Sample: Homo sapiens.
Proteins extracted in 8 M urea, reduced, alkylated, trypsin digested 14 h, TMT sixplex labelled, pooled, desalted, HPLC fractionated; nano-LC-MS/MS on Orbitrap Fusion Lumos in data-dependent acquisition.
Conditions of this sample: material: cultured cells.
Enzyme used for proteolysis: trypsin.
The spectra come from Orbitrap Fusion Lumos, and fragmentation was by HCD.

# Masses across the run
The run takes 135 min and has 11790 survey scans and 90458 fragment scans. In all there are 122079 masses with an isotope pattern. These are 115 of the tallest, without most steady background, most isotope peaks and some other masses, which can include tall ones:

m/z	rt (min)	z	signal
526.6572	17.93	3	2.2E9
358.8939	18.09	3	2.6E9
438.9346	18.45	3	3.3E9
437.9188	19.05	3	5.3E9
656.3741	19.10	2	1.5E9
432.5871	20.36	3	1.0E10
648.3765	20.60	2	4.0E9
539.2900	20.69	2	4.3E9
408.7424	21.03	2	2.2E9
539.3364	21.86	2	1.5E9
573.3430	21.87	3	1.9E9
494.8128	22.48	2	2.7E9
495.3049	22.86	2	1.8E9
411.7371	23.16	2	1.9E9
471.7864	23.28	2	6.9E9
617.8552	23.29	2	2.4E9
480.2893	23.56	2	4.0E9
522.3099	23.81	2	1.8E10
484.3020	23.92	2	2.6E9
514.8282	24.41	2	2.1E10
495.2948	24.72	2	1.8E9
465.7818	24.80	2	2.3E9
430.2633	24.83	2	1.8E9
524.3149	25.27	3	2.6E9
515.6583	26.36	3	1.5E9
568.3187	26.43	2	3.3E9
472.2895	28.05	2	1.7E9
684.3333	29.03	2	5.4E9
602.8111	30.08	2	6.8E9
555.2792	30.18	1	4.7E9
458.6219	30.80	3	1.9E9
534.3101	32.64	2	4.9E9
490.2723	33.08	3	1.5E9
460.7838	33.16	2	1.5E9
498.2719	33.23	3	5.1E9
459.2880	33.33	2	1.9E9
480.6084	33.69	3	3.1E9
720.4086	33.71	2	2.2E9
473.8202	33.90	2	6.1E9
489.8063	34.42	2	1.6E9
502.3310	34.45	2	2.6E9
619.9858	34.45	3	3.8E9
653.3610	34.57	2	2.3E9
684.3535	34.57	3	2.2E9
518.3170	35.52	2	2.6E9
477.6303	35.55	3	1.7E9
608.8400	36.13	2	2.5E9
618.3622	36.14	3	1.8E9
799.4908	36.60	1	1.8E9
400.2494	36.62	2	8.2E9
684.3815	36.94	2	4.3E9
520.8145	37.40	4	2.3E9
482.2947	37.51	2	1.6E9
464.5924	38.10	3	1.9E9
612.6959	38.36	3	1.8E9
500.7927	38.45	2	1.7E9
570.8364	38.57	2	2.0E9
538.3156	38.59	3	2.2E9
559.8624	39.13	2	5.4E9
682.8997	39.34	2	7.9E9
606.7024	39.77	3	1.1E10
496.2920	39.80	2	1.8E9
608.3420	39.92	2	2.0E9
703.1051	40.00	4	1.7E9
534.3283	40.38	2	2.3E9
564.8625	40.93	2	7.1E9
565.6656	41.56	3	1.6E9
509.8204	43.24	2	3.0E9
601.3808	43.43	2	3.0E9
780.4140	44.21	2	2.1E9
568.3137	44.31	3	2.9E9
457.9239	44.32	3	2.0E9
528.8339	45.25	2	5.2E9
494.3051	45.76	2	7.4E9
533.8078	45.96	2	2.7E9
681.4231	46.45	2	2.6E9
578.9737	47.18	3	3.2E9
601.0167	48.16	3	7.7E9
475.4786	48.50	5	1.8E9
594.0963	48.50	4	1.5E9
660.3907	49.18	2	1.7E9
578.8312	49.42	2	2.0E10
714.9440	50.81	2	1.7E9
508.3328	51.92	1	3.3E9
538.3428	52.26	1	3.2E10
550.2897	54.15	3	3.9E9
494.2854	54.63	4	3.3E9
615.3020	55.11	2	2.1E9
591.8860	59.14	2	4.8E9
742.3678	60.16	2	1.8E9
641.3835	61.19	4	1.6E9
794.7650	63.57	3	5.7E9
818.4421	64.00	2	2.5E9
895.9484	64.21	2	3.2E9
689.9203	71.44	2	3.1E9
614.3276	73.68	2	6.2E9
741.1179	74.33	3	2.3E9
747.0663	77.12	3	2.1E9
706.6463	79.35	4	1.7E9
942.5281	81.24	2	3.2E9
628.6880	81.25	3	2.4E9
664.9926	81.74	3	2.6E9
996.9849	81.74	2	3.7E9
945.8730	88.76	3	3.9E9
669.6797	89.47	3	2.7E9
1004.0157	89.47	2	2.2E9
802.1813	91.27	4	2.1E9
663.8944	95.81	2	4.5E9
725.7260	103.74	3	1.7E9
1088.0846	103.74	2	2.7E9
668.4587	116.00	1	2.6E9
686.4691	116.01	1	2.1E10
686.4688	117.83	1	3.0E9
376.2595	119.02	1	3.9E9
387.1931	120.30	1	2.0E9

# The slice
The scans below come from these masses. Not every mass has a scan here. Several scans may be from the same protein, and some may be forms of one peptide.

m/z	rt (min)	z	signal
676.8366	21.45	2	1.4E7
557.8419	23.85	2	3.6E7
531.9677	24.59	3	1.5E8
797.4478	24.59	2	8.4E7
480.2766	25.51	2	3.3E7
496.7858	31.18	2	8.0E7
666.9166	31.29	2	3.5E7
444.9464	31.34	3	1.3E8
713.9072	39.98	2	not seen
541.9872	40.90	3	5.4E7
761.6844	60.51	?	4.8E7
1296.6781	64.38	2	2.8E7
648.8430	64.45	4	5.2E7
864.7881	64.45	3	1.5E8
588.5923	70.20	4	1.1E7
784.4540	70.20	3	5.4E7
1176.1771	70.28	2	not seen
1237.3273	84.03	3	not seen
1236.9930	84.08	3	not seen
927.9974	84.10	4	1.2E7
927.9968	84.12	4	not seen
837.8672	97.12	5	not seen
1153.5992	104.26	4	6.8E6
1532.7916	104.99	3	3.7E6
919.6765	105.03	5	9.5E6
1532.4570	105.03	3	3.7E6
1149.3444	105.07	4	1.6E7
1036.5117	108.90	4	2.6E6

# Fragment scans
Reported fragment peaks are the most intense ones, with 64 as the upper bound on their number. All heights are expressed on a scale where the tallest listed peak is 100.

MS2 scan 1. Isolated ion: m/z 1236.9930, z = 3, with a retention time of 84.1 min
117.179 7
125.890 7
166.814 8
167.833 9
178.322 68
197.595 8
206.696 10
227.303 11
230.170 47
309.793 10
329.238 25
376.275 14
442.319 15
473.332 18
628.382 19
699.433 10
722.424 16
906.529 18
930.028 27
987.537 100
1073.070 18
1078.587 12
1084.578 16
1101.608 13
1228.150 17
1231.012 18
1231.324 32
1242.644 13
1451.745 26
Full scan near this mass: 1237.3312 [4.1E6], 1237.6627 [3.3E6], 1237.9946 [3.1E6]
Assignments: y1 +K[TMT6plex] = 376.28 | y5 = 722.42 | y7 +AI = 906.53 | y9 +GD = 1078.59 | y12 +PEF = 1451.75 | b1 +[TMT6plex]-V = 329.24 | b2 +L = 442.32 | b4 +GE = 628.38 | b5 +A = 699.43 | b9 = 1101.61 | b14 2+ = 930.03 | b15 2+ +N[Deamidated] = 987.54 | b17 2+ +GN = 1073.07 | b20 2+ +LPE = 1242.64 | prec-H2O 3+ = 1231.01 | prec-NH3 3+ = 1231.32 | tag ion = 230.17
Candidate: [TMT6plex]-VLGEAMTGISQNAK[TMT6plex]N[Deamidated]GNLPEFGDAISTASK[TMT6plex] [85%]
Protein: Talin-1 (TLN1, Q9Y490)

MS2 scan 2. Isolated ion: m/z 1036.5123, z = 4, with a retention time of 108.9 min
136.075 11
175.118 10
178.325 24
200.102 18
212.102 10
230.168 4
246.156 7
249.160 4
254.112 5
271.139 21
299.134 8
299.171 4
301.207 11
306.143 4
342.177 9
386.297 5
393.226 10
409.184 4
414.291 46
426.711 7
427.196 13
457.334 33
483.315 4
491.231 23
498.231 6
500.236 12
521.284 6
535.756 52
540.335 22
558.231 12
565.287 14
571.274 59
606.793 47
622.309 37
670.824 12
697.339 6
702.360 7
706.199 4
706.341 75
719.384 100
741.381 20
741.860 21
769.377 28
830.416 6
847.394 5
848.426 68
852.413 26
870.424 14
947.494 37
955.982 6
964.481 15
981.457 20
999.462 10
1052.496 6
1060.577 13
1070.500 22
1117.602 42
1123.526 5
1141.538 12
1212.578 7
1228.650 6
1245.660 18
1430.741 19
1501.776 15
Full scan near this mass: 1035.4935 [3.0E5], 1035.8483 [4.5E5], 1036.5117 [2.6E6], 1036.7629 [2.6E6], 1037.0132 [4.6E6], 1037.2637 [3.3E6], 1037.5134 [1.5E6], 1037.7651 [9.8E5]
Assignments: y1 +R = 175.12 | y2 +A = 246.16 | y3 +F = 393.23 | y4 +Q = 521.28 | y6 +PT = 719.38 | y7 +E = 848.43 | y8 +V = 947.49 | y9 +L = 1060.58 | y10 +G = 1117.60 | y11 +Q = 1245.66 | y13 +GQ = 1430.74 | y14 +A = 1501.78 | y18 2+ = 964.48 | b1 +[TMT6plex]-A = 301.21 | b2 +L = 414.29 | b3 +C[Trioxidation] = 565.29 | b4 +G = 622.31 | b5 +F = 769.38 | b6 +T = 870.42 | b7 +E = 999.46 | b8 +A = 1070.50 | b9 +A = 1141.54 | b10 +A = 1212.58 | y6-NH3 = 702.36 | y7-H2O = 830.42 | y18-NH3 2+ = 955.98 | b6-H2O = 852.41 | b7-H2O = 981.46 | b8-H2O = 1052.50 | b9-H2O = 1123.53 | a2 = 386.30 | a5 = 741.38 | int. AQ = 200.10 | int. PN = 212.10 | int. AAQ = 271.14 | int. PNS = 299.13 | int. QGL = 299.17 | int. GFT = 306.14 | int. AAAQ = 342.18 | int. PNSQ = 427.20 | int. PNSQA = 498.23 | immonium Y = 136.08 | tag ion = 230.17
Candidate: [TMT6plex]-ALC[Trioxidation]GFTEAAAQAAYLVGVSDPNSQAGQQGLVEPTQFAR [90%]
Protein: Talin-1 (TLN1, Q9Y490)

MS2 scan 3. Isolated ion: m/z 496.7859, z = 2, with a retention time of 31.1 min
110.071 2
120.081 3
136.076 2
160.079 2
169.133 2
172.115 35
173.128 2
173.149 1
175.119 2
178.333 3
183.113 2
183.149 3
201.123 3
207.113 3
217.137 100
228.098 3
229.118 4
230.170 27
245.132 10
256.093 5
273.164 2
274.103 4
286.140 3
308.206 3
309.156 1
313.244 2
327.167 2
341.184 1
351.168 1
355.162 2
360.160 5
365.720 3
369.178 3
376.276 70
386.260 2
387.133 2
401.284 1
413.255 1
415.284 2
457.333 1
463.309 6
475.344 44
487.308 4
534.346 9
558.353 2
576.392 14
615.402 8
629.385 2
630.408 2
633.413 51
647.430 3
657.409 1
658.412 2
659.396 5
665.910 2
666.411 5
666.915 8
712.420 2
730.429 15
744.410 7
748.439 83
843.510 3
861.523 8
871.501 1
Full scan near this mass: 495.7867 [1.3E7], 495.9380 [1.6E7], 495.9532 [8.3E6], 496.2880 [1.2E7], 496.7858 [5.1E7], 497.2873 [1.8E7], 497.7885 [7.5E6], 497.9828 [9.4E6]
Assignments: y1 +K[TMT6plex] = 376.28 | y2 +V = 475.34 | y3 +T = 576.39 | y4 +G = 633.41 | y5 +D = 748.44 | y6 +L = 861.52 | b2 +ML = 245.13 | b3 +D = 360.16 | y2-H2O = 457.33 | y4-H2O = 615.40 | y4-H2O 2+ = 308.21 | y5-H2O = 730.43 | y5-H2O 2+ = 365.72 | y6-H2O = 843.51 | a2 = 217.14 | int. TV-CO = 173.13 | int. TV-H2O = 183.11 | int. TV = 201.12 | int. LD = 229.12 | int. DGT-H2O = 256.09 | int. DGT = 274.10 | int. LDG = 286.14 | tag ion = 230.17
Candidate: MLDGTVK[TMT6plex] [99%]
Protein: Talin-1 (TLN1, Q9Y490)

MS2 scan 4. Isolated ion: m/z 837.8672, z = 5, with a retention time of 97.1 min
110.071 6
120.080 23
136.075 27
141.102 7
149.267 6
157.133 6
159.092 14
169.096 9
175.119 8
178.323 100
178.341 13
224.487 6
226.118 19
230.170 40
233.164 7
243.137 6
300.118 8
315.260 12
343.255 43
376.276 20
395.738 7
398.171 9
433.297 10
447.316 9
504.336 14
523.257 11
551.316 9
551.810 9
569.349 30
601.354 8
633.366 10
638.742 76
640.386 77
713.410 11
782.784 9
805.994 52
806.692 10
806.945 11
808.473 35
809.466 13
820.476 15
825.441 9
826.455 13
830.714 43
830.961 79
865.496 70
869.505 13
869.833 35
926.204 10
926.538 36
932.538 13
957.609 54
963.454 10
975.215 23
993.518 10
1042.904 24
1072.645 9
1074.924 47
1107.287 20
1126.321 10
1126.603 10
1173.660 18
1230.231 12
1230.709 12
Assignments: y1 +K[TMT6plex] = 376.28 | y2 +G = 433.30 | y3 +A = 504.34 | y4 +E = 633.37 | y6 +WL = 932.54 | y11 2+ = 957.61 | y11 3+ = 638.74 | y13 2+ +DD = 1072.65 | y15 2+ +SD = 1173.66 | y15 3+ = 782.78 | y16 2+ +L = 1230.23 | y16 3+ = 820.48 | y17 3+ +F = 869.51 | y19 3+ +GL = 926.20 | y20 3+ +F = 975.22 | y23 3+ +PSD = 1074.92 | y24 3+ +P = 1107.29 | b1 +[TMT6plex]-I = 343.26 | b3 +PE = 569.35 | b4 +A = 640.39 | b6 +PA = 808.47 | b7 +G = 865.50 | a1 = 315.26 | int. AP-CO = 141.10 | int. AP = 169.10 | int. PAG = 226.12 | int. PSD = 300.12 | immonium F = 120.08 | immonium W = 159.09 | tag ion = 230.17 | y17 3+ 13C = 869.83 | y19 3+ 13C = 926.54
Candidate: [TMT6plex]-IPEAPAGPPSDFGLFLSDDDPK[TMT6plex]K[TMT6plex]GIWLEAGK[TMT6plex] at M+1 [99%]
Protein: Talin-1 (TLN1, Q9Y490)

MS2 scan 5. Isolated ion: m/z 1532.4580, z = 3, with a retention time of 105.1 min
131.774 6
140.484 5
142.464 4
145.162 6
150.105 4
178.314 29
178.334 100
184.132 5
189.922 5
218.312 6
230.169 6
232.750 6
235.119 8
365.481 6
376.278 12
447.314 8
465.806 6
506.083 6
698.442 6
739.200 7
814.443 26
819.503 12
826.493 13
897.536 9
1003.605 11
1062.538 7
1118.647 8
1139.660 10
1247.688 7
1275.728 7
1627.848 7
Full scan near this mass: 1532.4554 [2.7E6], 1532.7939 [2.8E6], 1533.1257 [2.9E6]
Assignments: y1 +K[TMT6plex] = 376.28 | y2 +A = 447.31 | y5 +MQL = 819.50 | y7 +AL = 1003.61 | y8 +D = 1118.65 | y12 2+ = 814.44 | b4 = 698.44 | b5 +Q = 826.49 | b6 +A = 897.54 | b9 +AGN = 1139.66 | tag ion = 230.17
Candidate: [TMT6plex]-QNLLQAAGNVGQASGELLQQIGESDTDPHFQDALMQLAK[TMT6plex] at M+1 [90%]
Protein: Talin-1 (TLN1, Q9Y490)

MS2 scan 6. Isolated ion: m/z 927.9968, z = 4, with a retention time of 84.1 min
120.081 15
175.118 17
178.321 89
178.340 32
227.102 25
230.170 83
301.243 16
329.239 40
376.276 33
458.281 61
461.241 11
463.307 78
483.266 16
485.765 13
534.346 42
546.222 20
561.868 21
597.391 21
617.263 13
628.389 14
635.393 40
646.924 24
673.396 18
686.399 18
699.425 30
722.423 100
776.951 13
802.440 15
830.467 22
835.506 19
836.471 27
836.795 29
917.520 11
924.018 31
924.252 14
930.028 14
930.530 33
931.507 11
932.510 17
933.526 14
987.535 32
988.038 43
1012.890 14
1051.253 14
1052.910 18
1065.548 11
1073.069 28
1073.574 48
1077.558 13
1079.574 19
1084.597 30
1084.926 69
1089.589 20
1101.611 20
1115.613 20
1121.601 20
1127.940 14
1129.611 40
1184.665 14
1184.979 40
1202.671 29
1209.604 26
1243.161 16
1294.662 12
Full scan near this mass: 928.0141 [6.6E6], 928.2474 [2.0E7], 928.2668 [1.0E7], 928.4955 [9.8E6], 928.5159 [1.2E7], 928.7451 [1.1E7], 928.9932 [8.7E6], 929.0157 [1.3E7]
The same neutral mass as scan 1, at another charge and at about the same time. Recurring here: scan 1's b4, b5, b9, b14 2+, b15 2+, b17 2+, y1 and y5.
Assignments: y1 +K[TMT6plex] = 376.28 | y2 +S = 463.31 | y3 +A = 534.35 | y4 +T = 635.39 | y5 +S = 722.42 | y6 +I = 835.51 | b1 +[TMT6plex]-V = 329.24 | b4 +LGE = 628.39 | b5 +A = 699.43 | b6 +M = 830.47 | b7 +T = 931.51 | b9 +GI = 1101.61 | b14 2+ = 930.03 | b15 2+ +N[Deamidated] = 987.54 | b17 2+ +GN = 1073.07 | b18 2+ +L = 1129.61 | a1 = 301.24 | int. PEFGD = 546.22 | immonium F = 120.08 | tag ion = 230.17 | b15 2+ 13C = 988.04 | b17 2+ 13C = 1073.57
Candidate: [TMT6plex]-VLGEAMTGISQNAK[TMT6plex]N[Deamidated]GNLPEFGDAISTASK[TMT6plex] [90%]; [TMT6plex]-VLGEAMTGISQN[Deamidated]AK[TMT6plex]NGNLPEFGDAISTASK[TMT6plex] [5%]
These differ only in where the modification sits.
Protein: Talin-1 (TLN1, Q9Y490)

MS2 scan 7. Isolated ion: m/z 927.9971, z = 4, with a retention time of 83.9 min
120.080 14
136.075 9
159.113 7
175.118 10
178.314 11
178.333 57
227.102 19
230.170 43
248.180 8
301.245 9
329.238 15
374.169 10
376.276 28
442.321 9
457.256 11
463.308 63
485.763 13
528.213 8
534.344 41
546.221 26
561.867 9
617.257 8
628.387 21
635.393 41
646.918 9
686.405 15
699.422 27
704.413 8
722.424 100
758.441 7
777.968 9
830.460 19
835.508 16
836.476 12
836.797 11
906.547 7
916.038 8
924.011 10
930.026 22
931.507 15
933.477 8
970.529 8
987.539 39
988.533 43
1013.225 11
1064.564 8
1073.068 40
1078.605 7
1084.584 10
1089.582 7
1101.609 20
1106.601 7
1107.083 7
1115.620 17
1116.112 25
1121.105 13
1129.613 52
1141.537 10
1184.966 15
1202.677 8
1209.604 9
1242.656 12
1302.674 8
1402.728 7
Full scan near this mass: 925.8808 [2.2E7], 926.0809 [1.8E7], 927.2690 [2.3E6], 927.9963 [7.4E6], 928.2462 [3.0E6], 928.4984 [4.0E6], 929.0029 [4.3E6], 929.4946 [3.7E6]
The same precursor as scan 6 and at about the same time. Shared peaks include scan 6's b17 2+, b18 2+, y1, y2, y3, y4, y5 and y6.
Assignments: y1 +K[TMT6plex] = 376.28 | y2 +S = 463.31 | y3 +A = 534.34 | y4 +T = 635.39 | y5 +S = 722.42 | y6 +I = 835.51 | y7 +A = 906.55 | b1 +[TMT6plex]-V = 329.24 | b2 +L = 442.32 | b4 +GE = 628.39 | b5 +A = 699.42 | b6 +M = 830.46 | b7 +T = 931.51 | b8 +G = 988.53 | b9 +I = 1101.61 | b14 2+ = 930.03 | b15 2+ +N[Deamidated] = 987.54 | b17 2+ +GN = 1073.07 | b18 2+ +L = 1129.61 | b20 2+ +PE = 1242.66 | y5-H2O = 704.41 | b8-H2O = 970.53 | b17-NH3 2+ = 1064.56 | b18-NH3 2+ = 1121.11 | a1 = 301.25 | int. PE = 227.10 | int. PEF = 374.17 | int. PEFGD = 546.22 | int. PEFGDA = 617.26 | immonium F = 120.08 | tag ion = 230.17
Candidate: [TMT6plex]-VLGEAMTGISQNAK[TMT6plex]N[Deamidated]GNLPEFGDAISTASK[TMT6plex] [95%]
Protein: Talin-1 (TLN1, Q9Y490)

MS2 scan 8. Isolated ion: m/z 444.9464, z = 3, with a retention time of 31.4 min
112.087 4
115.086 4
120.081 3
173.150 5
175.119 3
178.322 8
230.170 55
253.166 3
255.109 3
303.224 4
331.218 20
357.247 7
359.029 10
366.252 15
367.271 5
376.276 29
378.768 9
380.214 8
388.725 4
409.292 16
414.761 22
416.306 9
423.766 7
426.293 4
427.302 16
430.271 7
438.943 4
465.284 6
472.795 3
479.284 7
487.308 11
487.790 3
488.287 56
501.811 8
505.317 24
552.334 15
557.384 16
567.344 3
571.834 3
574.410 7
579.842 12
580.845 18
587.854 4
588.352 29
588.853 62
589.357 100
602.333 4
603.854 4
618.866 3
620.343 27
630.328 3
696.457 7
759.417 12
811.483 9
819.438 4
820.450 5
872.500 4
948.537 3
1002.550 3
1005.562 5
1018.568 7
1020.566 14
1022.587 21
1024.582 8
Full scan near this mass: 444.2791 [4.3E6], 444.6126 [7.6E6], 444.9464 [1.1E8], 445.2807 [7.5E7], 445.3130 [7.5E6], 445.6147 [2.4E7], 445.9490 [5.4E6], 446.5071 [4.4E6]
Assignments: y1 +K[TMT6plex] = 376.28 | y2 +E = 505.32 | y2 2+ = 253.17 | y3 +D = 620.34 | y4 2+ +R = 388.73 | y6 2+ +LL = 501.81 | b1 +[TMT6plex]-T = 331.22 | b3 +LL = 557.38 | b4 2+ +R = 357.25 | b5 2+ +D = 414.76 | b6 2+ +E = 479.28 | y2-H2O = 487.31 | y2-NH3 = 488.29 | y3-H2O = 602.33 | y4-NH3 = 759.42 | y4-NH3 2+ = 380.21 | y5-NH3 = 872.50 | b2-H2O = 426.29 | b4-NH3 = 696.46 | b5-NH3 = 811.48 | a1 = 303.22 | a2 = 416.31 | prec-H2O 3+ = 438.94 | immonium R-NH3 = 112.09 | tag ion = 230.17
Candidate: [TMT6plex]-TLLRDEK[TMT6plex] [98%]
Protein: Talin-1 (TLN1, Q9Y490)

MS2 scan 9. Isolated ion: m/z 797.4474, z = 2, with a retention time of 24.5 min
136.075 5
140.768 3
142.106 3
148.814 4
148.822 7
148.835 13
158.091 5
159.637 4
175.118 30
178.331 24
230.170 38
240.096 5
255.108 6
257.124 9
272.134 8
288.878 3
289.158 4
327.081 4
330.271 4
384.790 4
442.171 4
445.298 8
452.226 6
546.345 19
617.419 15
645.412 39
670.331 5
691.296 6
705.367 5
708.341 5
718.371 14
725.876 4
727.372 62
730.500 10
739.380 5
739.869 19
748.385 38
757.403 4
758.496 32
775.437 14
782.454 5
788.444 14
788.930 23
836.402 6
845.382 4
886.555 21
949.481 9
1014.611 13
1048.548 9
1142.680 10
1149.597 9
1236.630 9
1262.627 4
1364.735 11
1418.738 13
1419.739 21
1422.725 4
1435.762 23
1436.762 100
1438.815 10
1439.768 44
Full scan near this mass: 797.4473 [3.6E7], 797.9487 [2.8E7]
Assignments: y1 +R = 175.12 | y2 +N = 289.16 | y3 +Y = 452.23 | y5 +QQ = 708.34 | y6 +Q = 836.40 | y7 +L = 949.48 | y8 +V = 1048.55 | y9 +T = 1149.60 | y10 +S = 1236.63 | b2 +K[TMT6plex]S = 445.30 | b3 +T = 546.35 | b4 +V = 645.41 | b5 +L = 758.50 | b6 +Q = 886.56 | b7 +Q = 1014.61 | b8 +Q = 1142.68 | y1-NH3 = 158.09 | y2-NH3 = 272.13 | a1 = 330.27 | a4 = 617.42 | a5 = 730.50 | prec-H2O 2+ = 788.44 | prec-NH3 2+ = 788.93 | immonium Y = 136.08 | tag ion = 230.17
Candidate: K[TMT6plex]STVLQQQYNR [85%]; [TMT6plex]-KSTVLQQQYNR [15%]
These differ only in where the modification sits.
Protein: Talin-1 (TLN1, Q9Y490)

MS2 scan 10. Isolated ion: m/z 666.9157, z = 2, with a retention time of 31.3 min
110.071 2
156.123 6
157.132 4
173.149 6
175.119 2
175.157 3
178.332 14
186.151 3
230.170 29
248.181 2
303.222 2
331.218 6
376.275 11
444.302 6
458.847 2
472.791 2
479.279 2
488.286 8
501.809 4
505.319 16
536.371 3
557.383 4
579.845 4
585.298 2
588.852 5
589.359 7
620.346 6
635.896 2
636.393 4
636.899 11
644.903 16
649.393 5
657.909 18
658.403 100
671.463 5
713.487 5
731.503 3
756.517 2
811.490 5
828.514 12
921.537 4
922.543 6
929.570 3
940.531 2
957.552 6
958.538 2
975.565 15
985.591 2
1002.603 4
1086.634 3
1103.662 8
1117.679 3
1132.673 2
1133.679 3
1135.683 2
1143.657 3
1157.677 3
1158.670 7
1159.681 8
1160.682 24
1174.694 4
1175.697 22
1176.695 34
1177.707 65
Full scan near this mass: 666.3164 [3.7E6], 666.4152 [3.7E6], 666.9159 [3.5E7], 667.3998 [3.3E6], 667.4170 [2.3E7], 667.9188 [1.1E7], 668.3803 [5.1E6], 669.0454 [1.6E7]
Same neutral mass as scan 8, in a different charge state and at about the same time. Shared peaks include that scan's b1, b3, b6 2+, y1, y2, y3 and y6 2+.
Assignments: y1 +K[TMT6plex] = 376.28 | y2 +E = 505.32 | y3 +D = 620.35 | y6 +LLR = 1002.60 | y6 2+ = 501.81 | b1 +[TMT6plex]-T = 331.22 | b2 +L = 444.30 | b3 +L = 557.38 | b4 +R = 713.49 | b5 +D = 828.51 | b6 +E = 957.55 | b6 2+ = 479.28 | y2-NH3 = 488.29 | y6-NH3 = 985.59 | b5-NH3 = 811.49 | b6-NH3 = 940.53 | a1 = 303.22 | prec-H2O 2+ = 657.91 | prec-NH3 2+ = 658.40 | tag ion = 230.17
Candidate: [TMT6plex]-TLLRDEK[TMT6plex] [99%]
Protein: Talin-1 (TLN1, Q9Y490)

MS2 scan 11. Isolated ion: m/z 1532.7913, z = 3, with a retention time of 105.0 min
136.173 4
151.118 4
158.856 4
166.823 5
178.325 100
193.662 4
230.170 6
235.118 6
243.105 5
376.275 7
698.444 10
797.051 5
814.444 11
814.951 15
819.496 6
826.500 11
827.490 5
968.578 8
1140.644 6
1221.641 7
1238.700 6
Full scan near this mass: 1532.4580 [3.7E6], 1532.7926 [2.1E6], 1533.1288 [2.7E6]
Assignments: y1 +K[TMT6plex] = 376.28 | y5 = 819.50 | y12 2+ = 814.44 | b4 = 698.44 | b5 +Q = 826.50 | b7 +AA = 968.58 | b10 +GNV = 1238.70 | tag ion = 230.17 | y12 2+ 13C = 814.95
Candidate: [TMT6plex]-QNLLQAAGNVGQASGELLQQIGESDTDPHFQDALMQLAK[TMT6plex] at M+2 [55%]
Protein: Talin-1 (TLN1, Q9Y490), if the peptide is right

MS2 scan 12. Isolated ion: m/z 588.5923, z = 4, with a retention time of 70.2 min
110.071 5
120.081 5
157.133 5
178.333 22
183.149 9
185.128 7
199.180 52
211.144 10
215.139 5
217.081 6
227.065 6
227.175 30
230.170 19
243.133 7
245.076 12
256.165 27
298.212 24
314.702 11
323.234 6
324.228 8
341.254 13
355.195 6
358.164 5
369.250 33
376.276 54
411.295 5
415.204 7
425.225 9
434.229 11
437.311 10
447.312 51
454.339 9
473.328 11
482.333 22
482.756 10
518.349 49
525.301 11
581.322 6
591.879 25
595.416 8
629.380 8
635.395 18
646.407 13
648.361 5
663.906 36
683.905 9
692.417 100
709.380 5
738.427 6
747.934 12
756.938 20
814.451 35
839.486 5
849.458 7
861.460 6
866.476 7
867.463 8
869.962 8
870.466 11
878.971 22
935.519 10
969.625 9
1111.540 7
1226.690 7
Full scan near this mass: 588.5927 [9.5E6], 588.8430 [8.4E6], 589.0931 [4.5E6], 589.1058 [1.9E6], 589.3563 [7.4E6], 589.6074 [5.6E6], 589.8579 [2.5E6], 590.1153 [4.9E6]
Assignments: y1 +K[TMT6plex] = 376.28 | y2 +A = 447.31 | y3 +A = 518.35 | y4 +Q = 646.41 | y7 +PLL = 969.63 | y9 2+ +GR = 591.88 | y10 2+ +S = 635.40 | y11 2+ +G = 663.91 | y12 2+ +G = 692.42 | y13 2+ +E = 756.94 | y14 2+ +D = 814.45 | y15 2+ +E = 878.97 | y16 2+ +L = 935.52 | b2 +LL = 227.18 | b3 +A = 298.21 | b4 +A = 369.25 | b5 +L = 482.33 | b6 +L = 595.42 | b8 +ED = 839.49 | y4-NH3 = 629.38 | y12-NH3 2+ = 683.91 | y13-H2O 2+ = 747.93 | y15-H2O 2+ = 869.96 | y15-NH3 2+ = 870.47 | a2 = 199.18 | a4 = 341.25 | a5 = 454.34 | int. LA-CO = 157.13 | int. PL-CO = 183.15 | int. LA = 185.13 | int. PL = 211.14 | int. LE-CO = 215.14 | int. ED-CO = 217.08 | int. ED-H2O = 227.07 | int. LE = 243.13 | int. ED = 245.08 | int. LAA = 256.17 | int. PLL = 324.23 | int. LED = 358.16 | tag ion = 230.17
Candidate: LLAALLEDEGGSGRPLLQAAK[TMT6plex] [99%]
Protein: Talin-1 (TLN1, Q9Y490)

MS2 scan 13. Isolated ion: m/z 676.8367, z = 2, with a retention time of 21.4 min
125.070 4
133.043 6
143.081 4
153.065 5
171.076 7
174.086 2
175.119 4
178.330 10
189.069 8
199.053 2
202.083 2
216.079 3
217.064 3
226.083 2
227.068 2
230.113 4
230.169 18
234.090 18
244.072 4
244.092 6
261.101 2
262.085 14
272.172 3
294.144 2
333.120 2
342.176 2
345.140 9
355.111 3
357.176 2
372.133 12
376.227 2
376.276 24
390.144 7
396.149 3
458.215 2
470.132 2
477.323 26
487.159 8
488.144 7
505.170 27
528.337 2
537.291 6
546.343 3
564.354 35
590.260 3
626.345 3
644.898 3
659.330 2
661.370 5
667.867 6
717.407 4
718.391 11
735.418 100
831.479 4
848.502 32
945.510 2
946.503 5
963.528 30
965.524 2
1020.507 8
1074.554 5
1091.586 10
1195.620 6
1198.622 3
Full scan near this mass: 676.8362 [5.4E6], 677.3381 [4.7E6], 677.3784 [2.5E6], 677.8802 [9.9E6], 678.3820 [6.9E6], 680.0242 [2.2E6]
Assignments: y1 +K[TMT6plex] = 376.28 | y2 +T = 477.32 | y3 +S = 564.35 | y5 +GN = 735.42 | y6 +L = 848.50 | y7 +D = 963.53 | y8 +Q = 1091.59 | b2 +C[Carbamidomethyl]T = 262.09 | b3 +Q = 390.14 | b4 +D = 505.17 | y3-H2O = 546.34 | y4-NH3 = 661.37 | y5-H2O = 717.41 | y5-NH3 = 718.39 | y6-NH3 = 831.48 | y7-H2O = 945.51 | y7-NH3 = 946.50 | y8-NH3 = 1074.55 | y8-H2O 2+ = 537.29 | b2-H2O = 244.07 | b3-H2O = 372.13 | b4-H2O = 487.16 | b4-NH3 = 488.14 | a1 = 133.04 | a2 = 234.09 | int. NS-CO = 174.09 | int. NS = 202.08 | int. TQ = 230.11 | int. QD = 244.09 | int. TQD = 345.14 | int. QDL = 357.18 | tag ion = 230.17
Candidate: C[Carbamidomethyl]TQDLGNSTK[TMT6plex] [99%]
Protein: Talin-1 (TLN1, Q9Y490)

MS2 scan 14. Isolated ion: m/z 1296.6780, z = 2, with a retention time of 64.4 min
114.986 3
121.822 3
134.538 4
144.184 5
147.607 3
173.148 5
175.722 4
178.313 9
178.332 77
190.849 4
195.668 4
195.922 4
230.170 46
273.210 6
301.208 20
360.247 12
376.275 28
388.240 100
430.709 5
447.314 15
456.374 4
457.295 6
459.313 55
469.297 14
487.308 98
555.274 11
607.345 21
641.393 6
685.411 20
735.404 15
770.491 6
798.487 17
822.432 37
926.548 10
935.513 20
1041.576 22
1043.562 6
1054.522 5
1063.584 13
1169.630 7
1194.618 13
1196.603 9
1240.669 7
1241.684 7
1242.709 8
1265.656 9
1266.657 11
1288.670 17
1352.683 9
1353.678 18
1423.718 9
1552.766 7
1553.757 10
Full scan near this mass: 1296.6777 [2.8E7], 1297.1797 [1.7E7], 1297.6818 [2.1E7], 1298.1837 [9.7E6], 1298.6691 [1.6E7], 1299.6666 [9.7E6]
Assignments: y1 +K[TMT6plex] = 376.28 | y2 +A = 447.31 | y3 +C[Carbamidomethyl] = 607.35 | y4 +Q = 735.40 | y5 +S = 822.43 | y6 +L = 935.51 | y7 +Q = 1063.58 | y8 +M = 1194.62 | y9 +A = 1265.66 | y10 +S = 1352.68 | y11 +A = 1423.72 | b1 +[TMT6plex]-A = 301.21 | b2 +S = 388.24 | b3 +V = 487.31 | b5 +PT = 685.41 | b6 +I = 798.49 | b7 +Q = 926.55 | b8 +D = 1041.58 | b9 +Q = 1169.63 | b10 +A = 1240.67 | b3-H2O = 469.30 | a1 = 273.21 | a2 = 360.25 | a3 = 459.31 | int. PTIQD = 555.27 | tag ion = 230.17 | y9 13C = 1266.66
Candidate: [TMT6plex]-ASVPTIQDQASAMQLSQC[Carbamidomethyl]AK[TMT6plex] [99%]
Protein: Talin-1 (TLN1, Q9Y490)

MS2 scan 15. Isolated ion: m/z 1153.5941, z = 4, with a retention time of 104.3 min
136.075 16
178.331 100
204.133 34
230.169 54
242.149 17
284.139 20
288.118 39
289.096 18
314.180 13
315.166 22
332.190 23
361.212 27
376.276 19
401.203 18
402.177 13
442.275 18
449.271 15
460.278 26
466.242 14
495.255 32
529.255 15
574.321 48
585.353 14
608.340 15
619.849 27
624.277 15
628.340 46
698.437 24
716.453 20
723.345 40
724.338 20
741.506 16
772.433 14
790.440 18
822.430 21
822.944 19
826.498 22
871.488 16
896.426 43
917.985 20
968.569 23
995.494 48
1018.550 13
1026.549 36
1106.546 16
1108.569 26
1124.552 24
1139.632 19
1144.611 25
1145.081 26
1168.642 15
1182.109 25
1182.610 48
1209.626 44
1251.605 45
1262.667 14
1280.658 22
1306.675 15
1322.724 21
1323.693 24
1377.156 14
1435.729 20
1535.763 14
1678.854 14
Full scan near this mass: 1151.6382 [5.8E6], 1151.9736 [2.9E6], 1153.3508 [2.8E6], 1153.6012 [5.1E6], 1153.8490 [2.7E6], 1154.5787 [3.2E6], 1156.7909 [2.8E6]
Assignments: y1 +K[TMT6plex] = 376.28 | y12 2+ = 822.43 | y18 2+ = 1124.55 | b3 +[TMT6plex]-QNL = 585.35 | b4 +L = 698.44 | b5 +Q = 826.50 | b7 +AA = 968.57 | b9 +GN = 1139.63 | y12-CH4SO 2+ = 790.44 | tag ion = 230.17
Candidate: [TMT6plex]-QNLLQAAGNVGQASGELLQQIGESDTDPHFQDALM[Oxidation]QLAK[TMT6plex] at M+1 [60%]
Protein: Talin-1 (TLN1, Q9Y490), if the peptide is right

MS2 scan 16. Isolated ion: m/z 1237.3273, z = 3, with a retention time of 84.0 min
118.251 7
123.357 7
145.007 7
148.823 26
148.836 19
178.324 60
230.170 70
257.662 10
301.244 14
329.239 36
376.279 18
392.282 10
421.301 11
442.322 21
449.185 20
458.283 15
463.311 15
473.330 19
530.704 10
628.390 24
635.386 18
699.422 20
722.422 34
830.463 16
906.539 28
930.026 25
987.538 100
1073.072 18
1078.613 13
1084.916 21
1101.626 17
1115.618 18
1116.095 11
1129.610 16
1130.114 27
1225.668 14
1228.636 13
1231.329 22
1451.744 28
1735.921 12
Assignments: y1 +K[TMT6plex] = 376.28 | y2 +S = 463.31 | y4 +TA = 635.39 | y5 +S = 722.42 | y7 +AI = 906.54 | y9 +GD = 1078.61 | y10 +F = 1225.67 | y12 +PE = 1451.74 | y15 +GNL = 1735.92 | b1 +[TMT6plex]-V = 329.24 | b2 +L = 442.32 | b4 +GE = 628.39 | b5 +A = 699.42 | b6 +M = 830.46 | b9 +TGI = 1101.63 | b14 2+ = 930.03 | b15 2+ +N[Deamidated] = 987.54 | b17 2+ +GN = 1073.07 | b18 2+ +L = 1129.61 | a1 = 301.24 | prec-NH3 3+ = 1231.33 | tag ion = 230.17 | b18 2+ 13C = 1130.11
Candidate: [TMT6plex]-VLGEAMTGISQNAK[TMT6plex]N[Deamidated]GNLPEFGDAISTASK[TMT6plex] at M+1 [90%]
Protein: Talin-1 (TLN1, Q9Y490)

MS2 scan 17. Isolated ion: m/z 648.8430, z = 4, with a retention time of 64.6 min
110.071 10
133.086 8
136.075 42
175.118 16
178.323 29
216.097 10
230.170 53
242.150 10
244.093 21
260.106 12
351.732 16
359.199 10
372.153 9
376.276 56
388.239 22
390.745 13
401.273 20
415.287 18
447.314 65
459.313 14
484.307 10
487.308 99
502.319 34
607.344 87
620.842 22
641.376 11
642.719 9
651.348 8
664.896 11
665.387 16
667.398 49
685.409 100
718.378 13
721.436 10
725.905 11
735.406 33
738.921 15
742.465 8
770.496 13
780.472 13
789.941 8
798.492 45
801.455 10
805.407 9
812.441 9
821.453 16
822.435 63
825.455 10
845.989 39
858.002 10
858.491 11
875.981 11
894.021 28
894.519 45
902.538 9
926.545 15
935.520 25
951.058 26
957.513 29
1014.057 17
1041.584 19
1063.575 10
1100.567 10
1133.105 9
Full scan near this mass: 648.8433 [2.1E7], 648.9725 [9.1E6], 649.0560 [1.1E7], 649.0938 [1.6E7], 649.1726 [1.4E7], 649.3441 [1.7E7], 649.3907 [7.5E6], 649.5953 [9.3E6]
The same neutral mass as scan 14, at another charge and at about the same time. Recurring here: that scan's b8, y1, y2, y3, y4, y5, y6 and y7.
Assignments: y1 +K[TMT6plex] = 376.28 | y2 +A = 447.31 | y3 +C[Carbamidomethyl] = 607.34 | y4 +Q = 735.41 | y5 +S = 822.44 | y6 +L = 935.52 | y7 +Q = 1063.58 | b2 +[TMT6plex]-AS = 388.24 | b3 +V = 487.31 | b5 +PT = 685.41 | b6 +I = 798.49 | b7 +Q = 926.55 | b8 +D = 1041.58 | y4-NH3 = 718.38 | y5-NH3 = 805.41 | b5-H2O = 667.40 | a3 = 459.31 | a6 = 770.50 | int. SQ = 216.10 | int. IQ = 242.15 | int. QD = 244.09 | int. MQ = 260.11 | int. QDQ = 372.15 | tag ion = 230.17
Candidate: [TMT6plex]-ASVPTIQDQASAMQLSQC[Carbamidomethyl]AK[TMT6plex] [99%]
Protein: Talin-1 (TLN1, Q9Y490)

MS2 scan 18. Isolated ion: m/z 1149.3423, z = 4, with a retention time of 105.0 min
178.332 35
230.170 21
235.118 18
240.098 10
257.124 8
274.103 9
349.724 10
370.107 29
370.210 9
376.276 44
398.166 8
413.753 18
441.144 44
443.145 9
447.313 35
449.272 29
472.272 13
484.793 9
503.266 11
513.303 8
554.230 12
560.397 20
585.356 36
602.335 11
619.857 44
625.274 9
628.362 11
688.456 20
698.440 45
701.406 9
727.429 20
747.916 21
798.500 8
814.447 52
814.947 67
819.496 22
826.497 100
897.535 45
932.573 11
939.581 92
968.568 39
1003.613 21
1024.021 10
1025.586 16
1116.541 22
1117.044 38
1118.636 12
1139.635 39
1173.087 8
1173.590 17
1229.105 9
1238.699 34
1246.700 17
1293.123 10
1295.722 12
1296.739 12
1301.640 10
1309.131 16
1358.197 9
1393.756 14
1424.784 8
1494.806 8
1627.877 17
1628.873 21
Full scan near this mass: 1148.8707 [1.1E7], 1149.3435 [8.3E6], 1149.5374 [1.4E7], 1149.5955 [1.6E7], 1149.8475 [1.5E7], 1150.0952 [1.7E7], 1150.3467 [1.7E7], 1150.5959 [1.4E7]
Assignments: y1 +K[TMT6plex] = 376.28 | y2 +A = 447.31 | y3 +L = 560.40 | y4 +Q = 688.46 | y5 +M = 819.50 | y6 +L = 932.57 | y7 +A = 1003.61 | y8 +D = 1118.64 | y9 +Q = 1246.70 | y10 +F = 1393.76 | y12 +PH = 1627.88 | y12 2+ = 814.45 | y18 2+ = 1116.54 | y19 2+ +I = 1173.09 | b2 +[TMT6plex]-QN = 472.27 | b3 +L = 585.36 | b4 +L = 698.44 | b5 +Q = 826.50 | b6 +A = 897.54 | b7 +A = 968.57 | b8 +G = 1025.59 | b9 +N = 1139.64 | b10 +V = 1238.70 | b11 +G = 1295.72 | b13 +QA = 1494.81 | a5 = 798.50 | int. PH = 235.12 | int. QQ = 257.12 | int. SGE = 274.10 | int. LQQ = 370.21 | int. PHFQD = 625.27 | tag ion = 230.17 | y12 2+ 13C = 814.95 | y18 2+ 13C = 1117.04 | y19 2+ 13C = 1173.59 | y12 13C = 1628.87
Candidate: [TMT6plex]-QNLLQAAGNVGQASGELLQQIGESDTDPHFQDALMQLAK[TMT6plex] [99%]
Protein: Talin-1 (TLN1, Q9Y490)

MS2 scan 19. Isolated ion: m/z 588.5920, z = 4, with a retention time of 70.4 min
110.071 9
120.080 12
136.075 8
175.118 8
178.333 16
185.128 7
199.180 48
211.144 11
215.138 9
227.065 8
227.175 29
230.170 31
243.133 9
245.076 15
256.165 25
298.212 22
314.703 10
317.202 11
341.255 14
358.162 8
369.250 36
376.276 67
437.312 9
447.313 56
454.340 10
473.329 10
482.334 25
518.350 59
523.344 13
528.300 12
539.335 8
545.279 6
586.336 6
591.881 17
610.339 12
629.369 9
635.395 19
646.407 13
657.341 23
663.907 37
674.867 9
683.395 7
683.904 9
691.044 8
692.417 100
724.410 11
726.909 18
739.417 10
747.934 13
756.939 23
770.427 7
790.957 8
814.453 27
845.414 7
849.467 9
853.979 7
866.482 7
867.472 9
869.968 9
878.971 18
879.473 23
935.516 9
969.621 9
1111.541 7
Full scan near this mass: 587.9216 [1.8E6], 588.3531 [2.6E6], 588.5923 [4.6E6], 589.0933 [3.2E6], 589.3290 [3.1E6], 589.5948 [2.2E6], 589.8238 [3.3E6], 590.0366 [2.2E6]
The same precursor as scan 12 and at about the same time. Recurring here: scan 12's y9 2+, y10 2+, y11 2+, y12 2+, y13 2+, y14 2+, y15 2+ and y16 2+.
Assignments: y1 +K[TMT6plex] = 376.28 | y2 +A = 447.31 | y3 +A = 518.35 | y4 +Q = 646.41 | y7 +PLL = 969.62 | y9 2+ +GR = 591.88 | y10 2+ +S = 635.40 | y11 2+ +G = 663.91 | y12 2+ +G = 692.42 | y13 2+ +E = 756.94 | y14 2+ +D = 814.45 | y15 2+ +E = 878.97 | y16 2+ +L = 935.52 | b2 +LL = 227.18 | b3 +A = 298.21 | b4 +A = 369.25 | b5 +L = 482.33 | y12-NH3 2+ = 683.90 | y13-H2O 2+ = 747.93 | y15-H2O 2+ = 869.97 | a2 = 199.18 | a4 = 341.26 | a5 = 454.34 | int. LA = 185.13 | int. PL = 211.14 | int. LE-CO = 215.14 | int. ED-H2O = 227.07 | int. LE = 243.13 | int. ED = 245.08 | int. LAA = 256.17 | int. LED = 358.16 | tag ion = 230.17 | y15 2+ 13C = 879.47
Candidate: LLAALLEDEGGSGRPLLQAAK[TMT6plex] [99%]
Protein: Talin-1 (TLN1, Q9Y490)

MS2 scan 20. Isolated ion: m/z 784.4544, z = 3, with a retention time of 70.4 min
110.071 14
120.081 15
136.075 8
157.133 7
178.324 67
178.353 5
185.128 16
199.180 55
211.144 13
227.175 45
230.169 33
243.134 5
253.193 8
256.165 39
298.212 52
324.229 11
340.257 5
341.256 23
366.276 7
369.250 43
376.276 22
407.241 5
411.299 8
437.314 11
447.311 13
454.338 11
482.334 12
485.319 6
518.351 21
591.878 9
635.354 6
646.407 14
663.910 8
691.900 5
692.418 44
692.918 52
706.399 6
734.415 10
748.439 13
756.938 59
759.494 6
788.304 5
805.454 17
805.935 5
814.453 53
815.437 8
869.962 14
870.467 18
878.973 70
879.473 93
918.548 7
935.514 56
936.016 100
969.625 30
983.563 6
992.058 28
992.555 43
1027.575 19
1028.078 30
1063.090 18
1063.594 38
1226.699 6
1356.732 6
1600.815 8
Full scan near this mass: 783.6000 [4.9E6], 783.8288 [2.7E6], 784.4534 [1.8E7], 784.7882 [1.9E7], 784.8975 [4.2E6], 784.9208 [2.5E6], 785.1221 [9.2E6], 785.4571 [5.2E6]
The same neutral mass as scan 12, in a different charge state and at about the same time. The peaks in common include scan 12's y7, y9 2+, y11 2+, y12 2+, y13 2+, y14 2+, y15 2+ and y16 2+.
Assignments: y1 +K[TMT6plex] = 376.28 | y2 +A = 447.31 | y3 +A = 518.35 | y4 +Q = 646.41 | y5 +L = 759.49 | y7 +PL = 969.63 | y7 2+ = 485.32 | y9 2+ +GR = 591.88 | y11 2+ +GS = 663.91 | y12 2+ +G = 692.42 | y13 2+ +E = 756.94 | y14 2+ +D = 814.45 | y15 2+ +E = 878.97 | y16 2+ +L = 935.51 | y17 2+ +L = 992.06 | y18 2+ +A = 1027.58 | y19 2+ +A = 1063.09 | b2 +LL = 227.18 | b3 +A = 298.21 | b4 +A = 369.25 | b5 +L = 482.33 | y14-H2O 2+ = 805.45 | y14-NH3 2+ = 805.94 | y15-H2O 2+ = 869.96 | y15-NH3 2+ = 870.47 | a2 = 199.18 | a4 = 341.26 | a5 = 454.34 | int. LA-CO = 157.13 | int. LA = 185.13 | int. PL = 211.14 | int. LE = 243.13 | int. LAA = 256.17 | int. PLL = 324.23 | tag ion = 230.17 | y12 2+ 13C = 692.92 | y15 2+ 13C = 879.47 | y16 2+ 13C = 936.02 | y17 2+ 13C = 992.56 | y18 2+ 13C = 1028.08 | y19 2+ 13C = 1063.59
Candidate: LLAALLEDEGGSGRPLLQAAK[TMT6plex] [99%]
Protein: Talin-1 (TLN1, Q9Y490)

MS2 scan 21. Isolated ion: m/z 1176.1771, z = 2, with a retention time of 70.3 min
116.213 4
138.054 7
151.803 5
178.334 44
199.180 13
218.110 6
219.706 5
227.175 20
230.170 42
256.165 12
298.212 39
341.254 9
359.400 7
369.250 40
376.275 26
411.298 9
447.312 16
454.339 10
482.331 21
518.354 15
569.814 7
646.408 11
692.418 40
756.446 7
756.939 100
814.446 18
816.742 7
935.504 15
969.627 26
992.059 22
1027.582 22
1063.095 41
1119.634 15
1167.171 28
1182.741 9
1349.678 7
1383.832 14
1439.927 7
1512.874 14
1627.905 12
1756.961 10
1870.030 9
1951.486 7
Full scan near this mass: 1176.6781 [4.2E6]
The same neutral mass as scan 12, in a different charge state and at about the same time. Shared peaks include that scan's y2, y3, y4, y7, y12 2+, y13 2+, y14 2+ and y16 2+.
Assignments: y1 +K[TMT6plex] = 376.28 | y2 +A = 447.31 | y3 +A = 518.35 | y4 +Q = 646.41 | y7 +PLL = 969.63 | y9 +GR = 1182.74 | y12 +GGS = 1383.83 | y12 2+ = 692.42 | y13 +E = 1512.87 | y13 2+ = 756.94 | y14 +D = 1627.91 | y14 2+ = 814.45 | y15 +E = 1756.96 | y16 +L = 1870.03 | y16 2+ = 935.50 | y17 2+ +L = 992.06 | y18 2+ +A = 1027.58 | y19 2+ +A = 1063.10 | y20 2+ +L = 1119.63 | b2 +LL = 227.18 | b3 +A = 298.21 | b4 +A = 369.25 | b5 +L = 482.33 | a2 = 199.18 | a4 = 341.25 | a5 = 454.34 | prec-H2O 2+ = 1167.17 | int. LAA = 256.17 | tag ion = 230.17
Candidate: LLAALLEDEGGSGRPLLQAAK[TMT6plex] [99%]
Protein: Talin-1 (TLN1, Q9Y490)

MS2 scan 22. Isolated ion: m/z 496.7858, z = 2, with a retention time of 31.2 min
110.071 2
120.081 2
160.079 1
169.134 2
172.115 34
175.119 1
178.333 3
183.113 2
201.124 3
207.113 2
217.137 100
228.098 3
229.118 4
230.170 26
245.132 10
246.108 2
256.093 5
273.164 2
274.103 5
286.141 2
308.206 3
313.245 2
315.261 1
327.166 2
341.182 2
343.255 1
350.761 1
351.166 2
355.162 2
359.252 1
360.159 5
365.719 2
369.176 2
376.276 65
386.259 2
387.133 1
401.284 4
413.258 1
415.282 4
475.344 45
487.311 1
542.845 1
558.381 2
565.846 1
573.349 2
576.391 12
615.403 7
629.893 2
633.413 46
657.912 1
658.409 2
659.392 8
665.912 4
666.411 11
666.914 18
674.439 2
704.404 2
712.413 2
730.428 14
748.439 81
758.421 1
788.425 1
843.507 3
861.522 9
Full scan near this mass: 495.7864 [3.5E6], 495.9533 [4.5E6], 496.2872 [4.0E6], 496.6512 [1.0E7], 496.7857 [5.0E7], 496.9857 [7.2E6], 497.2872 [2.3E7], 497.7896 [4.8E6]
The same precursor as scan 3 and at about the same time. Recurring here: scan 3's b2, b3, y1, y2, y3, y4, y5 and y6.
Assignments: y1 +K[TMT6plex] = 376.28 | y2 +V = 475.34 | y3 +T = 576.39 | y4 +G = 633.41 | y5 +D = 748.44 | y6 +L = 861.52 | b2 +ML = 245.13 | b3 +D = 360.16 | y1-NH3 = 359.25 | y3-H2O = 558.38 | y4-H2O = 615.40 | y4-H2O 2+ = 308.21 | y5-H2O = 730.43 | y5-H2O 2+ = 365.72 | y6-H2O = 843.51 | a2 = 217.14 | int. TV-H2O = 183.11 | int. TV = 201.12 | int. LD = 229.12 | int. DGT-H2O = 256.09 | int. DGT = 274.10 | int. LDG = 286.14 | tag ion = 230.17
Candidate: MLDGTVK[TMT6plex] [99%]
Protein: Talin-1 (TLN1, Q9Y490)

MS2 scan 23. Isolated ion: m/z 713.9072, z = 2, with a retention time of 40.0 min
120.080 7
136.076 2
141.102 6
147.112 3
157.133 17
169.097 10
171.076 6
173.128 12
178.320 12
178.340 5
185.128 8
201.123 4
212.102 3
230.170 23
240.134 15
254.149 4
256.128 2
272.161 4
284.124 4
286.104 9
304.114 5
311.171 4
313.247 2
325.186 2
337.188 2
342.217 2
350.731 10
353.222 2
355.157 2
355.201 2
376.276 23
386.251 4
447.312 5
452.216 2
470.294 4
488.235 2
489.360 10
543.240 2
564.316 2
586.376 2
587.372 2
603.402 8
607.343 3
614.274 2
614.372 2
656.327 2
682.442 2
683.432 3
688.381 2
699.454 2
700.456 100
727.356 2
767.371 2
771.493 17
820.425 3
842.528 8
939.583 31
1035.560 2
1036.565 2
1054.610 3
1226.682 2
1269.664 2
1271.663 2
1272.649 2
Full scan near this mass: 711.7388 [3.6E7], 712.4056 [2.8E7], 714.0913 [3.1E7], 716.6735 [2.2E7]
Assignments: y1 +K[TMT6plex] = 376.28 | y2 +L = 489.36 | y3 +N = 603.40 | y4 +P = 700.46 | y5 +A = 771.49 | y6 +A = 842.53 | y7 +P = 939.58 | y7 2+ = 470.29 | y8 +D = 1054.61 | b2 +AL = 185.13 | b3 +S = 272.16 | b5 +TD = 488.24 | b7 +PA = 656.33 | b8 +A = 727.36 | y3-NH3 = 586.38 | y4-H2O = 682.44 | y4-NH3 = 683.43 | b3-H2O = 254.15 | b4-H2O = 355.20 | a2 = 157.13 | int. PA-CO = 141.10 | int. PA = 169.10 | int. LS-CO = 173.13 | int. LS = 201.12 | int. PN = 212.10 | int. PAA = 240.13 | int. DPA = 284.12 | int. STD-H2O = 286.10 | int. STD = 304.11 | int. PNL = 325.19 | int. PAAP = 337.19 | int. PAAPNL = 564.32 | tag ion = 230.17
Candidate: ALSTDPAAPNLK[TMT6plex] [99%]
Protein: Talin-1 (TLN1, Q9Y490)

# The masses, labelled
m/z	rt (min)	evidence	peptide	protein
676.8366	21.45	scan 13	C[Carbamidomethyl]TQDLGNSTK[TMT6plex]	TLN1
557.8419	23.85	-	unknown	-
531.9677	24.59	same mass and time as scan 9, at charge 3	K[TMT6plex]STVLQQQYNR (site uncertain)	TLN1
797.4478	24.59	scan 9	K[TMT6plex]STVLQQQYNR (site uncertain)	TLN1
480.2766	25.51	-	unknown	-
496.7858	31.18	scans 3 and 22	MLDGTVK[TMT6plex]	TLN1
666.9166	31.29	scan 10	[TMT6plex]-TLLRDEK[TMT6plex]	TLN1
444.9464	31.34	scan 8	[TMT6plex]-TLLRDEK[TMT6plex]	TLN1
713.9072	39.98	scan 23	ALSTDPAAPNLK[TMT6plex]	TLN1
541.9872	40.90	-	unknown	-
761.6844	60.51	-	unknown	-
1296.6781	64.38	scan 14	[TMT6plex]-ASVPTIQDQASAMQLSQC[Carbamidomethyl]AK[TMT6plex]	TLN1
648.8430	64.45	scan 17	[TMT6plex]-ASVPTIQDQASAMQLSQC[Carbamidomethyl]AK[TMT6plex]	TLN1
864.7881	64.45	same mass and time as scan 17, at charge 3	[TMT6plex]-ASVPTIQDQASAMQLSQC[Carbamidomethyl]AK[TMT6plex]	TLN1
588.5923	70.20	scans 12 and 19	LLAALLEDEGGSGRPLLQAAK[TMT6plex]	TLN1
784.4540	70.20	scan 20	LLAALLEDEGGSGRPLLQAAK[TMT6plex]	TLN1
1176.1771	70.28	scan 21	LLAALLEDEGGSGRPLLQAAK[TMT6plex]	TLN1
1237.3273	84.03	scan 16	[TMT6plex]-VLGEAMTGISQNAK[TMT6plex]N[Deamidated]GNLPEFGDAISTASK[TMT6plex] at M+1	TLN1
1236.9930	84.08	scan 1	[TMT6plex]-VLGEAMTGISQNAK[TMT6plex]N[Deamidated]GNLPEFGDAISTASK[TMT6plex]	TLN1
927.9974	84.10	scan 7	[TMT6plex]-VLGEAMTGISQNAK[TMT6plex]N[Deamidated]GNLPEFGDAISTASK[TMT6plex]	TLN1
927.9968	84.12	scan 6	[TMT6plex]-VLGEAMTGISQNAK[TMT6plex]N[Deamidated]GNLPEFGDAISTASK[TMT6plex] (site uncertain)	TLN1
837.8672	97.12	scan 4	[TMT6plex]-IPEAPAGPPSDFGLFLSDDDPK[TMT6plex]K[TMT6plex]GIWLEAGK[TMT6plex] at M+1	TLN1
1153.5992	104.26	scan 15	[TMT6plex]-QNLLQAAGNVGQASGELLQQIGESDTDPHFQDALM[Oxidation]QLAK[TMT6plex] at M+1 (uncertain)	TLN1, if the peptide is right
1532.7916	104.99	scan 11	[TMT6plex]-QNLLQAAGNVGQASGELLQQIGESDTDPHFQDALMQLAK[TMT6plex] at M+2 (uncertain)	TLN1, if the peptide is right
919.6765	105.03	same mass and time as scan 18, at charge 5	[TMT6plex]-QNLLQAAGNVGQASGELLQQIGESDTDPHFQDALMQLAK[TMT6plex]	TLN1
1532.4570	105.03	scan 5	[TMT6plex]-QNLLQAAGNVGQASGELLQQIGESDTDPHFQDALMQLAK[TMT6plex] at M+1	TLN1
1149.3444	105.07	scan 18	[TMT6plex]-QNLLQAAGNVGQASGELLQQIGESDTDPHFQDALMQLAK[TMT6plex]	TLN1
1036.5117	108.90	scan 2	[TMT6plex]-ALC[Trioxidation]GFTEAAAQAAYLVGVSDPNSQAGQQGLVEPTQFAR	TLN1

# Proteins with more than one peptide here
- Scans 1, 2, 3, 4, 5, 6, 7, 8, 9, 10, 12, 13, 14, 16, 17, 18, 19, 20, 21, 22 and 23: 11 peptides of Talin-1 (TLN1, Q9Y490). These scans cover residues 36-66, 92-98, 150-156, 428-438, 593-613, 635-673, 1006-1025, 1087-1096, 1321-1332 and 1402-1469 of its 2541 residues. Scans 11 and 15 may belong here too.